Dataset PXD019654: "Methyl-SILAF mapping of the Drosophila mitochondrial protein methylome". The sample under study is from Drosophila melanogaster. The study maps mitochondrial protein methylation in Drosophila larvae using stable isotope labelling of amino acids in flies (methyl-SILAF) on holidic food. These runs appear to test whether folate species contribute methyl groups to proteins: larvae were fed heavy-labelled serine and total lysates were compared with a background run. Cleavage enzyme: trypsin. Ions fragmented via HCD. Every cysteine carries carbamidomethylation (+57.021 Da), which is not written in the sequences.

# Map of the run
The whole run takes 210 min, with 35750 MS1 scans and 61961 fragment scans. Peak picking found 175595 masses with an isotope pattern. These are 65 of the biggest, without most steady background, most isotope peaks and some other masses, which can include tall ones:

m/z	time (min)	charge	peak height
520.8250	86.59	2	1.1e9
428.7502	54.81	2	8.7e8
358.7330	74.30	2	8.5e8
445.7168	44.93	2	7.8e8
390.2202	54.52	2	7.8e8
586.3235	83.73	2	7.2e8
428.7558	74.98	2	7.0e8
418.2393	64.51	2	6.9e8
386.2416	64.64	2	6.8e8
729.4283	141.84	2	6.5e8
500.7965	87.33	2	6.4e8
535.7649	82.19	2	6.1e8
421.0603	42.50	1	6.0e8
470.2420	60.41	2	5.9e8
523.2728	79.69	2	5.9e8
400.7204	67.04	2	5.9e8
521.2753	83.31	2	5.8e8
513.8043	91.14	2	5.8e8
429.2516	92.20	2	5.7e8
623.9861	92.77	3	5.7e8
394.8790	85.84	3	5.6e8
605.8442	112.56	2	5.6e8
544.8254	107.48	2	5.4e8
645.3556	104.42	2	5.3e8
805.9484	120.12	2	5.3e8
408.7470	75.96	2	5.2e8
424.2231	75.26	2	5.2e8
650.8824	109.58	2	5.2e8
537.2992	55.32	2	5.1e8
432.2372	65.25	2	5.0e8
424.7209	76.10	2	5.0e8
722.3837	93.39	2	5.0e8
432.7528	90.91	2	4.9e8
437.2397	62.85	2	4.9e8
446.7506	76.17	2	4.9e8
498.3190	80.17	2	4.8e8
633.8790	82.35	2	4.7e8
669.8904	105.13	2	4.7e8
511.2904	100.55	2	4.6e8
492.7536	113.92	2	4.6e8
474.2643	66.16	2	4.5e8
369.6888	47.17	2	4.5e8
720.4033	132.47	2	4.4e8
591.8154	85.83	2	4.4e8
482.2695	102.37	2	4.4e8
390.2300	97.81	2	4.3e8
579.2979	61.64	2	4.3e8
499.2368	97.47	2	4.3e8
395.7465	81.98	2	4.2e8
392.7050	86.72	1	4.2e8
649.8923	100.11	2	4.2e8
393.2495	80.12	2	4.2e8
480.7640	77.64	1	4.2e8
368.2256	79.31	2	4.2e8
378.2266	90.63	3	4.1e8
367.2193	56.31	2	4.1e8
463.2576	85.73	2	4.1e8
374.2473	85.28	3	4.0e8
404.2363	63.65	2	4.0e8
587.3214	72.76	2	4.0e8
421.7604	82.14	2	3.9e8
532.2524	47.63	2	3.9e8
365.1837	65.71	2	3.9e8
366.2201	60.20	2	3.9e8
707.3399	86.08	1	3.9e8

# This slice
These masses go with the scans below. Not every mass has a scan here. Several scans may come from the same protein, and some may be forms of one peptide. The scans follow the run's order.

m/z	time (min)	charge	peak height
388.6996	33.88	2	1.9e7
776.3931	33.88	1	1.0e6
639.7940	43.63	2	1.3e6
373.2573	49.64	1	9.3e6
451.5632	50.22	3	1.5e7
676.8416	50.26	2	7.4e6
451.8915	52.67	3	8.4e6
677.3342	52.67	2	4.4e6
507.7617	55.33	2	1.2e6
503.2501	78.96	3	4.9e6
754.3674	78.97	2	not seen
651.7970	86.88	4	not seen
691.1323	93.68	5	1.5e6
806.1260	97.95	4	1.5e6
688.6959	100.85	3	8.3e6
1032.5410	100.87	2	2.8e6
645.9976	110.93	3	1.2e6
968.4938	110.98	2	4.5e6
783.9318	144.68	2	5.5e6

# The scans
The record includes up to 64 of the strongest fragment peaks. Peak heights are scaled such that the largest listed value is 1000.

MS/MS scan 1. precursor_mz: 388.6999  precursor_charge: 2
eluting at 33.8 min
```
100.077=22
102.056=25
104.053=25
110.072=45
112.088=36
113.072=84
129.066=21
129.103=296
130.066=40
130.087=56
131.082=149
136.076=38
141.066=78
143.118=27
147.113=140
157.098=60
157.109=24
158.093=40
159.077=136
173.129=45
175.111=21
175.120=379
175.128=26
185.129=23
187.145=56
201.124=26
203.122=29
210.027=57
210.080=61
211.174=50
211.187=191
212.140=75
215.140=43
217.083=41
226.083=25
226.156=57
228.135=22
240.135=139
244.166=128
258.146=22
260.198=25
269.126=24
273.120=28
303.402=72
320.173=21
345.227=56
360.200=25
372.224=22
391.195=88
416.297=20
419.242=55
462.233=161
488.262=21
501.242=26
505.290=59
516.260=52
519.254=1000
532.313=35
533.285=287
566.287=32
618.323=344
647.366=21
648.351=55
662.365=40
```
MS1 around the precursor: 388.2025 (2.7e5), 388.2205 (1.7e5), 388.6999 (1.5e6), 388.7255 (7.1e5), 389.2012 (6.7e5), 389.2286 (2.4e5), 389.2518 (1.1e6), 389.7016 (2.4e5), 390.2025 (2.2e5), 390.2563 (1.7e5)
Rank 1: GTVGATDR [very strong]
From: Cathepsin L1 (CtsL1, Q95029)
Matched peaks: 175.120 is y1, 391.195 is y3, 462.233 is y4, 519.254 is y5, 618.323 is y6, 159.077 is b2, 258.146 is b3, 157.109 is y1-H2O, 158.093 is y1-NH3, 273.120 is y2-NH3, 501.242 is y5-H2O, 141.066 is b2-H2O, 240.135 is b3-H2O, 131.082 is a2, 129.066 is int. GA, 129.103 is int. VG-CO, 157.098 is int. VG, 173.129 is int. TV-CO, 201.124 is int. TV, 217.083 is int. TD, 228.135 is int. VGA, 112.088 is imm(R-NH3)

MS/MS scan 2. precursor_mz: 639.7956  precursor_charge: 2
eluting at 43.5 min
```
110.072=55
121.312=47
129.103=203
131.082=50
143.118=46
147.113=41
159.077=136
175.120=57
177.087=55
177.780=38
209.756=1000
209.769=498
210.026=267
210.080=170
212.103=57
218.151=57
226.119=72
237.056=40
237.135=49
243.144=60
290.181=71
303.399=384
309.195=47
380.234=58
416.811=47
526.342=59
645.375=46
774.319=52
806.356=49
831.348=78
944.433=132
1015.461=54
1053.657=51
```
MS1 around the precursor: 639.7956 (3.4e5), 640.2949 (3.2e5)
Rank 1: NKENQCGIASAS [very strong]
From: Cathepsin L1 (CtsL1, Q95029)
Matched peaks: 177.087 is y2, 243.144 is b2, 774.319 is b6, 831.348 is b7, 944.433 is b8, 1015.461 is b9, 159.077 is y2-H2O, 226.119 is b2-NH3

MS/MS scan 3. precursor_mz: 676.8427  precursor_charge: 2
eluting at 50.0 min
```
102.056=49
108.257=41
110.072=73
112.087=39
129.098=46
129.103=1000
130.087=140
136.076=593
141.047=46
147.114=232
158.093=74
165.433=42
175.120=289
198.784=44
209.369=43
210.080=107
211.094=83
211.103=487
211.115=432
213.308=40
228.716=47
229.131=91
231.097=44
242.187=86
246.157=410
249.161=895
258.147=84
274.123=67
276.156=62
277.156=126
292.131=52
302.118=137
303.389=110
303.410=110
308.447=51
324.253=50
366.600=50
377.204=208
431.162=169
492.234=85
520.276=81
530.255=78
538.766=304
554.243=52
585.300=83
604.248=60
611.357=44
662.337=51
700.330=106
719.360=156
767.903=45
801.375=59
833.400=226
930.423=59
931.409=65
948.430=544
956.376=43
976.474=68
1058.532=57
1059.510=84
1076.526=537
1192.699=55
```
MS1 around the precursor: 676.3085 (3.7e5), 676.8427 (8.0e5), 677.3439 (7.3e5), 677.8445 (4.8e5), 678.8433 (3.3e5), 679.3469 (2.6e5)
Rank 1: YIKDNGGIDTEK [very strong]
From: Cathepsin L1 (CtsL1, Q95029)
Matched peaks: 147.114 is y1, 276.156 is y2, 377.204 is y3, 492.234 is y4, 662.337 is y6, 719.360 is y7, 833.400 is y8, 948.430 is y9, 1076.526 is y10, 538.766 is y10²⁺, 277.156 is b2, 520.276 is b4, 976.474 is b9, 129.103 is y1-H2O, 130.087 is y1-NH3, 258.147 is y2-H2O, 930.423 is y9-H2O, 931.409 is y9-NH3, 1059.510 is b10-H2O, 530.255 is b10-H2O²⁺, 249.161 is a2, 231.097 is int. TE, 242.187 is int. IK, 102.056 is imm(E), 136.076 is imm(Y)

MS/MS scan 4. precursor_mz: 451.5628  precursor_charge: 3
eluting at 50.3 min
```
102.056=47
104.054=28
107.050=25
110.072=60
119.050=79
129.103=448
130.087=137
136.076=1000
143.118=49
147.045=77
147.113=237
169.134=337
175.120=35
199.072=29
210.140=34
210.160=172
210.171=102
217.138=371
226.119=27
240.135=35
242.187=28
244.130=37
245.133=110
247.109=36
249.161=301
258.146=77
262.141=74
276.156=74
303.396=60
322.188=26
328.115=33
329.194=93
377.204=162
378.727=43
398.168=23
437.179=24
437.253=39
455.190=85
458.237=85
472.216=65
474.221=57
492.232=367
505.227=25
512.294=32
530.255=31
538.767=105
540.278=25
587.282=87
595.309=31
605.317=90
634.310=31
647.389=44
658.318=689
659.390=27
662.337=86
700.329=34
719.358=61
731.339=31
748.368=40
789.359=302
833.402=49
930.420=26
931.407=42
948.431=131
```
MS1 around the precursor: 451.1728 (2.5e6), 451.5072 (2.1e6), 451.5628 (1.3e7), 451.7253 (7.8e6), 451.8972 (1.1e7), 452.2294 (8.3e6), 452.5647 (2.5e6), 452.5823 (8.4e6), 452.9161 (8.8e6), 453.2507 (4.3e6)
Same neutral mass as scan 3, at another charge and at about the same time. The peaks in common include that scan's y2, y3, y4, y6, y7, y8, y9 and y10²⁺.
Rank 1: YIKDNGGIDTEK [very strong]
From: Cathepsin L1 (CtsL1, Q95029)
Matched peaks: 147.113 is y1, 276.156 is y2, 377.204 is y3, 492.232 is y4, 605.317 is y5, 662.337 is y6, 719.358 is y7, 833.402 is y8, 948.431 is y9, 538.767 is y10²⁺, 595.309 is y11²⁺, 748.368 is b7, 129.103 is y1-H2O, 130.087 is y1-NH3, 258.146 is y2-H2O, 474.221 is y4-H2O, 930.420 is y9-H2O, 931.407 is y9-NH3, 731.339 is b7-NH3, 249.161 is a2, 242.187 is int. IK, 244.130 is int. KD, 102.056 is imm(E), 136.076 is imm(Y)

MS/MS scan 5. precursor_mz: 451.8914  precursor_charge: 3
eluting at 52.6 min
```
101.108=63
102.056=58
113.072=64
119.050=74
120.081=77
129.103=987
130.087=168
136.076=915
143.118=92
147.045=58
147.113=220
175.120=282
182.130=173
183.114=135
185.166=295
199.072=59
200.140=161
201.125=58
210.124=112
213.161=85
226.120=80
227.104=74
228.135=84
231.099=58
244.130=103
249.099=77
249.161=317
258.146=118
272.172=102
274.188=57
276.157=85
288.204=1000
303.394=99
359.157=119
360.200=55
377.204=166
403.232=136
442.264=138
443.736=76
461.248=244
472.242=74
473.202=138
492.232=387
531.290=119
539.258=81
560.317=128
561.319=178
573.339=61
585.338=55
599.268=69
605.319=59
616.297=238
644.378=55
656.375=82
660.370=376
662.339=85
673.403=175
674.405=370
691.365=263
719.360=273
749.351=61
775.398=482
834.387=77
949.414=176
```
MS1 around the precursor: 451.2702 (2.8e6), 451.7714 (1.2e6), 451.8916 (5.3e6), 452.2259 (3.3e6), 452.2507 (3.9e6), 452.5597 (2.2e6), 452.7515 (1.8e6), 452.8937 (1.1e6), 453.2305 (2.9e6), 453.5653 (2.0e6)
Relative to scan 3, this peptide measures about 0.98 Da heavier. Recurring here: scan 3's y1, y2, y3, y4, y6 and y7. Moved by the same mass, divided by the ion's charge: that scan's y8 to 834.387, y9 to 949.414, y10²⁺ to 539.258.
Rank 1: YIKDN(+0.98)GGIDTEK [very strong]
From: Cathepsin L1 (CtsL1, Q95029)
Matched peaks: 147.113 is y1, 276.157 is y2, 377.204 is y3, 492.232 is y4, 605.319 is y5, 662.339 is y6, 719.360 is y7, 834.387 is y8, 949.414 is y9, 539.258 is y10²⁺, 749.351 is b7, 129.103 is y1-H2O, 130.087 is y1-NH3, 258.146 is y2-H2O, 249.161 is a2, 228.135 is int. GGI, 359.157 is int. KDN(+0.98), 472.242 is int. IKDN(+0.98), 101.108 is imm(K), 102.056 is imm(E), 136.076 is imm(Y)

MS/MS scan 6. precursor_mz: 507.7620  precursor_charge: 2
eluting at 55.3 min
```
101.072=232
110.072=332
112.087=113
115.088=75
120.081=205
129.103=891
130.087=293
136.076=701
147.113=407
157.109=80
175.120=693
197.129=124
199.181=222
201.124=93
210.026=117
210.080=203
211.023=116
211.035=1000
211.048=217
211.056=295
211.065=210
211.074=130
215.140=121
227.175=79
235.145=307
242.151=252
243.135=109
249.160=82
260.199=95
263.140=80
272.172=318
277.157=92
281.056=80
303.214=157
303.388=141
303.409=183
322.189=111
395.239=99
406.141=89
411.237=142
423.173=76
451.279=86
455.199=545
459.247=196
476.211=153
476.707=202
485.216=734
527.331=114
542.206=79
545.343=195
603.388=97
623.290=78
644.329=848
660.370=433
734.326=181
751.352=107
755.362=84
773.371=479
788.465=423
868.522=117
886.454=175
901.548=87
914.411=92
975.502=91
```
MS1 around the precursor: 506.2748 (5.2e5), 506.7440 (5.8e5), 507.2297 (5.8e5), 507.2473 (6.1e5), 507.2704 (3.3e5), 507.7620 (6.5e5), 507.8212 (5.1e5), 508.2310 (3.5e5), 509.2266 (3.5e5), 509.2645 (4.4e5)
Rank 1: GALEGQHFR [very strong]
From: Cathepsin L1 (CtsL1, Q95029)
Matched peaks: 175.120 is y1, 322.189 is y2, 459.247 is y3, 644.329 is y5, 773.371 is y6, 886.454 is y7, 242.151 is b3, 157.109 is y1-H2O, 755.362 is y6-H2O, 101.072 is a2, 110.072 is imm(H), 112.087 is imm(R-NH3), 120.081 is imm(F)

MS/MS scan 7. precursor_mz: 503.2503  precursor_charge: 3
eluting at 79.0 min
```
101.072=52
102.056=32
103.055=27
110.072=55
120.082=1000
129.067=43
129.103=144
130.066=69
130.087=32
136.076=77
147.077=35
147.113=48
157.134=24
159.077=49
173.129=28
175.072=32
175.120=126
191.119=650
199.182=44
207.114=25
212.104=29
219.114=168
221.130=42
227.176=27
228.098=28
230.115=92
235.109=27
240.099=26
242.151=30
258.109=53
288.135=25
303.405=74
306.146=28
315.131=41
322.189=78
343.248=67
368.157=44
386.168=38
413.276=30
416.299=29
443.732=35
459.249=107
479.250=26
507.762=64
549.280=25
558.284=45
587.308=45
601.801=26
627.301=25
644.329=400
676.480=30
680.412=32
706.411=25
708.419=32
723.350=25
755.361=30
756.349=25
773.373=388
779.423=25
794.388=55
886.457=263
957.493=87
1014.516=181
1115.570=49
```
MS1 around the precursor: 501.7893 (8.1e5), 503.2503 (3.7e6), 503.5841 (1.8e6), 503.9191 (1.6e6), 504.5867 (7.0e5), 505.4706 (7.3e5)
Compared with scan 6, the neutral mass is about 493.22 Da heavier. Shared peaks include that scan's y1, y2, y3, y5, y6 and y7.
Rank 1: AFSSTGALEGQHFR [very strong]
From: Cathepsin L1 (CtsL1, Q95029)
Matched peaks: 175.120 is y1, 322.189 is y2, 459.249 is y3, 587.308 is y4, 644.329 is y5, 773.373 is y6, 886.457 is y7, 443.732 is y7²⁺, 957.493 is y8, 479.250 is y8²⁺, 1014.516 is y9, 507.762 is y9²⁺, 1115.570 is y10, 558.284 is y10²⁺, 601.801 is y11²⁺, 219.114 is b2, 306.146 is b3, 627.301 is y5-NH3, 755.361 is y6-H2O, 756.349 is y6-NH3, 549.280 is y10-H2O²⁺, 288.135 is b3-H2O, 191.119 is a2, 129.067 is int. GA, 147.077 is int. SS-CO, 159.077 is int. TG, 175.072 is int. SS, 207.114 is int. FS-CO, 212.104 is int. TGA-H2O, 230.115 is int. TGA, 235.109 is int. FS, 242.151 is int. GAL, 315.131 is int. EGQ, 101.072 is imm(Q), 102.056 is imm(E), 110.072 is imm(H), 120.082 is imm(F)

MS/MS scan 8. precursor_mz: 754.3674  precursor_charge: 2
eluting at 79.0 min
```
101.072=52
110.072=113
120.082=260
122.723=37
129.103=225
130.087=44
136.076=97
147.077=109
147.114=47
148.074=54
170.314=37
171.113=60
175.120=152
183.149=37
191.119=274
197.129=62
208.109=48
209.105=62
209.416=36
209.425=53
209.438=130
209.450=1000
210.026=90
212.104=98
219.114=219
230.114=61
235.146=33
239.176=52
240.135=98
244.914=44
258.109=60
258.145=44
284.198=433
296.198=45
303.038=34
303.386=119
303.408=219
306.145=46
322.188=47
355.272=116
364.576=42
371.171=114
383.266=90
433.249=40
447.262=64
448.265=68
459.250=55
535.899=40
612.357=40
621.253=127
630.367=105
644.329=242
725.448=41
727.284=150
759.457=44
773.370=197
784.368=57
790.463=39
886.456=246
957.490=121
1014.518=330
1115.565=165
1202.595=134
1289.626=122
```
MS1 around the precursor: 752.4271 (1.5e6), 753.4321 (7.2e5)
The same neutral mass as scan 7, at another charge and at about the same time. Shared peaks include that scan's y2, y3, y5, y6, y7, y8, y9 and y10.
Rank 1: AFSSTGALEGQHFR [very strong]
From: Cathepsin L1 (CtsL1, Q95029)
Matched peaks: 175.120 is y1, 322.188 is y2, 459.250 is y3, 644.329 is y5, 773.370 is y6, 886.456 is y7, 957.490 is y8, 1014.518 is y9, 1115.565 is y10, 1202.595 is y11, 1289.626 is y12, 219.114 is b2, 306.145 is b3, 191.119 is a2, 212.104 is int. TGA-H2O, 230.114 is int. TGA, 101.072 is imm(Q), 110.072 is imm(H), 120.082 is imm(F)

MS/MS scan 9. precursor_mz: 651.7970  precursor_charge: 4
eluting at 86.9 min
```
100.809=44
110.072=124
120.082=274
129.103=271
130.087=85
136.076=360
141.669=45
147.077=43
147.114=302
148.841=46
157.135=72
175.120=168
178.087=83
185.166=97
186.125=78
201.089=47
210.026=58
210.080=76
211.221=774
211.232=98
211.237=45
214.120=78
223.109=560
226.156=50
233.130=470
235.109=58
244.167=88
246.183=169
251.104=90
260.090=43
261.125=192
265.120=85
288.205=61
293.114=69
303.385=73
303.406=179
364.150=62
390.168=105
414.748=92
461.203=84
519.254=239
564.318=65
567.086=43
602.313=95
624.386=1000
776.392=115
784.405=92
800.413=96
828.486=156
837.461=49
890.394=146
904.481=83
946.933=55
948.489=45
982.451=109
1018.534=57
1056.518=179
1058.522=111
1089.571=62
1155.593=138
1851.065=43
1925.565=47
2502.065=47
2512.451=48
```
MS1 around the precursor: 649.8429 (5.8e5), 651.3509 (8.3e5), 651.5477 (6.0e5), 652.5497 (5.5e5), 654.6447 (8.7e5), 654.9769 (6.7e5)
Rank 1: SYPYEAIDDSCHFNKGTVGATDR isolated at M+1 [strong]
From: Cathepsin L1 (CtsL1, Q95029)
Matched peaks: 175.120 is y1, 519.254 is y5, 776.392 is y8, 904.481 is y9, 1018.534 is y10, 890.394 is y16²⁺, 946.933 is y17²⁺, 982.451 is y18²⁺, 251.104 is b2, 223.109 is a2, 364.150 is int. YEA, 390.168 is int. PYE, 461.203 is int. PYEA, 110.072 is imm(H), 120.082 is imm(F), 136.076 is imm(Y)

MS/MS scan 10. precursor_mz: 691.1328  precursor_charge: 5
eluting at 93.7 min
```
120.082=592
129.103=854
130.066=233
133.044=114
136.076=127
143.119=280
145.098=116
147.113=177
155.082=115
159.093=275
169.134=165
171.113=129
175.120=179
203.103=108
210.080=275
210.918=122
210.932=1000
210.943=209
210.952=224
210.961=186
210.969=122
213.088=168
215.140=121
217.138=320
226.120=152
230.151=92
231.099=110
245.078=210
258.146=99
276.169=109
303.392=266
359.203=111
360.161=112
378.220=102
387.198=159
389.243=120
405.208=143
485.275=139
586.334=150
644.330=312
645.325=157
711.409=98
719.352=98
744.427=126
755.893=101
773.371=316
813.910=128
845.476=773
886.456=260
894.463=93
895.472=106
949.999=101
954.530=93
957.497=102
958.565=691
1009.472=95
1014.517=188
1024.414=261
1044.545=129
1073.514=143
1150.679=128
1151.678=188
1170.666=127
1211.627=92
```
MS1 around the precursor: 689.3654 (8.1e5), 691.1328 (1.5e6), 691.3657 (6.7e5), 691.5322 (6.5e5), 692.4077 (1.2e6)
Rank 1: TKGAVTAVKDQGHCGSCWAFSSTGALEGQHFR isolated at M+1 [strong]
From: Cathepsin L1 (CtsL1, Q95029)
Matched peaks: 175.120 is y1, 644.330 is y5, 773.371 is y6, 886.456 is y7, 957.497 is y8, 1014.517 is y9, 645.325 is y12²⁺, 230.151 is b2, 711.409 is b8-NH3, 954.530 is b10-NH3, 120.082 is imm(F), 133.044 is imm(C(cam)), 159.093 is imm(W)

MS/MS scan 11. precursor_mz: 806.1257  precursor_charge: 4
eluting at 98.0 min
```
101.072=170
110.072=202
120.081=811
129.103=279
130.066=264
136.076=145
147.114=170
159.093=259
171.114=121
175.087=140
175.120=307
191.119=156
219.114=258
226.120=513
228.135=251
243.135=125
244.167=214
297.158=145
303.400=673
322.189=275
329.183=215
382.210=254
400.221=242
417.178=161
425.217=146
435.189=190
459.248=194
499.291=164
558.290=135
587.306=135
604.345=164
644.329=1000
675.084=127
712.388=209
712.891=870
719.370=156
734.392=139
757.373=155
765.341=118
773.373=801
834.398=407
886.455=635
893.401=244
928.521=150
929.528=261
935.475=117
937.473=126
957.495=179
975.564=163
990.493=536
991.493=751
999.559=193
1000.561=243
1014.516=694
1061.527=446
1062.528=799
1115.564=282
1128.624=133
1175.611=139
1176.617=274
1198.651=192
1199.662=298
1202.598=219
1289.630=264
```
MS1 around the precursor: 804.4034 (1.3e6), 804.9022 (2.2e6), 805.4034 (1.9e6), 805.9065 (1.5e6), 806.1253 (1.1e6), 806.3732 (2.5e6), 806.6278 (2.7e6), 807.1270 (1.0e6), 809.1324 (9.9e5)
Compared with scan 7, this peptide measures about 1713.74 Da heavier. Shared peaks include that scan's y4, y5, y6, y7, y8, y9, y10 and y10²⁺.
Rank 1: GAVTAVKDQGHCGSCWAFSSTGALEGQHFR [very strong]
From: Cathepsin L1 (CtsL1, Q95029)
Matched peaks: 175.120 is y1, 322.189 is y2, 459.248 is y3, 587.306 is y4, 644.329 is y5, 773.373 is y6, 886.455 is y7, 957.495 is y8, 1014.516 is y9, 1115.564 is y10, 558.290 is y10²⁺, 1202.598 is y11, 1289.630 is y12, 228.135 is b3, 329.183 is b4, 400.221 is b5, 499.291 is b6, 893.401 is b17²⁺, 382.210 is b5-H2O, 101.072 is a2, 171.114 is int. AV, 243.135 is int. LE, 110.072 is imm(H), 120.081 is imm(F), 159.093 is imm(W)
Further peaks fit a co-eluting peptide: FASEIAGVDDLGTTGR [z=2] - 219.114 is b2, 435.189 is b4, 604.345 is y6, 719.370 is y7, 834.398 is y8, 990.493 is y10, 1061.527 is y11

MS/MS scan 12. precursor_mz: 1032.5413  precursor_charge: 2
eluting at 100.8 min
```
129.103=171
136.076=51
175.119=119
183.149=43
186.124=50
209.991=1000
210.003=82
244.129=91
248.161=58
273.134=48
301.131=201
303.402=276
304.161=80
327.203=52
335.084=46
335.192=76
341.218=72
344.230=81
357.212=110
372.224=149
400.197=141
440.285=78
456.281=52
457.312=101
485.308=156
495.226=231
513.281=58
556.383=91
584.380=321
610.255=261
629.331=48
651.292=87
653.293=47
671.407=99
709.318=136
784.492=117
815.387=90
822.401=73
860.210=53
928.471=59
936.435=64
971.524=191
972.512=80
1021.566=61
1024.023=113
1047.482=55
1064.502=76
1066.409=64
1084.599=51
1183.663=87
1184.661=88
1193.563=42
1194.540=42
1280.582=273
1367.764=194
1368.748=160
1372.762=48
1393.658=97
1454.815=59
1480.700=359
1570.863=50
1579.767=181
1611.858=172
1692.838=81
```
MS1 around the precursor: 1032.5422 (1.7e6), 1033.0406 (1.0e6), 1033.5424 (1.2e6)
Rank 1: KSGVLVSLSEQNLVDCSTK [very strong]
From: Cathepsin L1 (CtsL1, Q95029)
Matched peaks: 248.161 is y2, 335.192 is y3, 495.226 is y4, 610.255 is y5, 709.318 is y6, 822.401 is y7, 936.435 is y8, 1064.502 is y9, 1193.563 is y10, 1280.582 is y11, 1393.658 is y12, 1480.700 is y13, 1579.767 is y14, 1692.838 is y15, 372.224 is b4, 485.308 is b5, 584.380 is b6, 671.407 is b7, 784.492 is b8, 1454.815 is b14, 129.103 is y1-H2O, 1047.482 is y9-NH3, 344.230 is a4, 457.312 is a5, 556.383 is a6, 1024.023 is prec-NH3²⁺, 244.129 is int. SGV, 327.203 is int. NLV, 357.212 is int. SGVL

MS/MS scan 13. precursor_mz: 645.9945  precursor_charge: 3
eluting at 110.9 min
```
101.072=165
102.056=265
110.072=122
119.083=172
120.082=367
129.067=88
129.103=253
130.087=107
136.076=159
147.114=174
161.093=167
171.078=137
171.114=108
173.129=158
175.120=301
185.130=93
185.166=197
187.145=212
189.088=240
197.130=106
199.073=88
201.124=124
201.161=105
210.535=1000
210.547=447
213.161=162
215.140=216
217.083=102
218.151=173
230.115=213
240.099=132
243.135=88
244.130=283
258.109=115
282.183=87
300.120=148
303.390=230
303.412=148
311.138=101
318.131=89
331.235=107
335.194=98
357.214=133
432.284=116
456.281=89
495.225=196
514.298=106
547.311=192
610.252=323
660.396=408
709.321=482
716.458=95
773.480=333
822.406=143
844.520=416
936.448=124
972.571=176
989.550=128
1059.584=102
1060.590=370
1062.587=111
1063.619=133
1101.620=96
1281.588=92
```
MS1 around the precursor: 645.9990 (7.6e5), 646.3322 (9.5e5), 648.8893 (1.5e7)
Relative to scan 12, this peptide measures about 128.11 Da lighter. The peaks in common include that scan's y3, y4, y5, y6, y7 and y8. Shifted by that mass: that scan's b6 to 456.281 (b5 here).
Rank 1: SGVLVSLSEQNLVDCSTK [strong]
From: Cathepsin L1 (CtsL1, Q95029)
Matched peaks: 147.114 is y1, 335.194 is y3, 495.225 is y4, 610.252 is y5, 709.321 is y6, 822.406 is y7, 936.448 is y8, 244.130 is b3, 357.214 is b4, 456.281 is b5, 129.103 is y1-H2O, 130.087 is y1-NH3, 101.072 is imm(Q), 102.056 is imm(E)
Further peaks fit a co-eluting peptide: TSEQALLDTIAK [z=2] - 189.088 is b2, 218.151 is y2, 318.131 is b3, 331.235 is y3, 432.284 is y4, 547.311 is y5, 660.396 is y6, 773.480 is y7, 844.520 is y8, 972.571 is y9, 1101.620 is y10

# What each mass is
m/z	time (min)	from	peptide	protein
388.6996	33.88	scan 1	GTVGATDR	CtsL1
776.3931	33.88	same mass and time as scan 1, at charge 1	GTVGATDR	CtsL1
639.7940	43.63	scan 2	NKENQCGIASAS	CtsL1
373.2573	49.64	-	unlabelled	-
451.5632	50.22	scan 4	YIKDNGGIDTEK	CtsL1
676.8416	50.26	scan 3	YIKDNGGIDTEK	CtsL1
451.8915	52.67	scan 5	YIKDN(+0.98)GGIDTEK	CtsL1
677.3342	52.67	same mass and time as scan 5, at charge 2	YIKDN(+0.98)GGIDTEK	CtsL1
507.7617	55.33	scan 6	GALEGQHFR	CtsL1
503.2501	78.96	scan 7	AFSSTGALEGQHFR	CtsL1
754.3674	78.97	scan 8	AFSSTGALEGQHFR	CtsL1
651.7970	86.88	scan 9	SYPYEAIDDSCHFNKGTVGATDR isolated at M+1	CtsL1
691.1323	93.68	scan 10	TKGAVTAVKDQGHCGSCWAFSSTGALEGQHFR isolated at M+1	CtsL1
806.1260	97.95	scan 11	GAVTAVKDQGHCGSCWAFSSTGALEGQHFR	CtsL1
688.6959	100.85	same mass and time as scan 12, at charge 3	KSGVLVSLSEQNLVDCSTK	CtsL1
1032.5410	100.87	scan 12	KSGVLVSLSEQNLVDCSTK	CtsL1
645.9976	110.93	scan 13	SGVLVSLSEQNLVDCSTK	CtsL1
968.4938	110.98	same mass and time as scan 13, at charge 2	SGVLVSLSEQNLVDCSTK	CtsL1
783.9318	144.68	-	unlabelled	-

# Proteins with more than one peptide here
- Scans 1, 2, 3, 4, 5, 6, 7, 8, 9, 10, 11, 12 and 13: 10 peptides of Cathepsin L1 (CtsL1, Q95029). These scans cover residues 162-212, 229-263 and 355-366 of its 371 residues.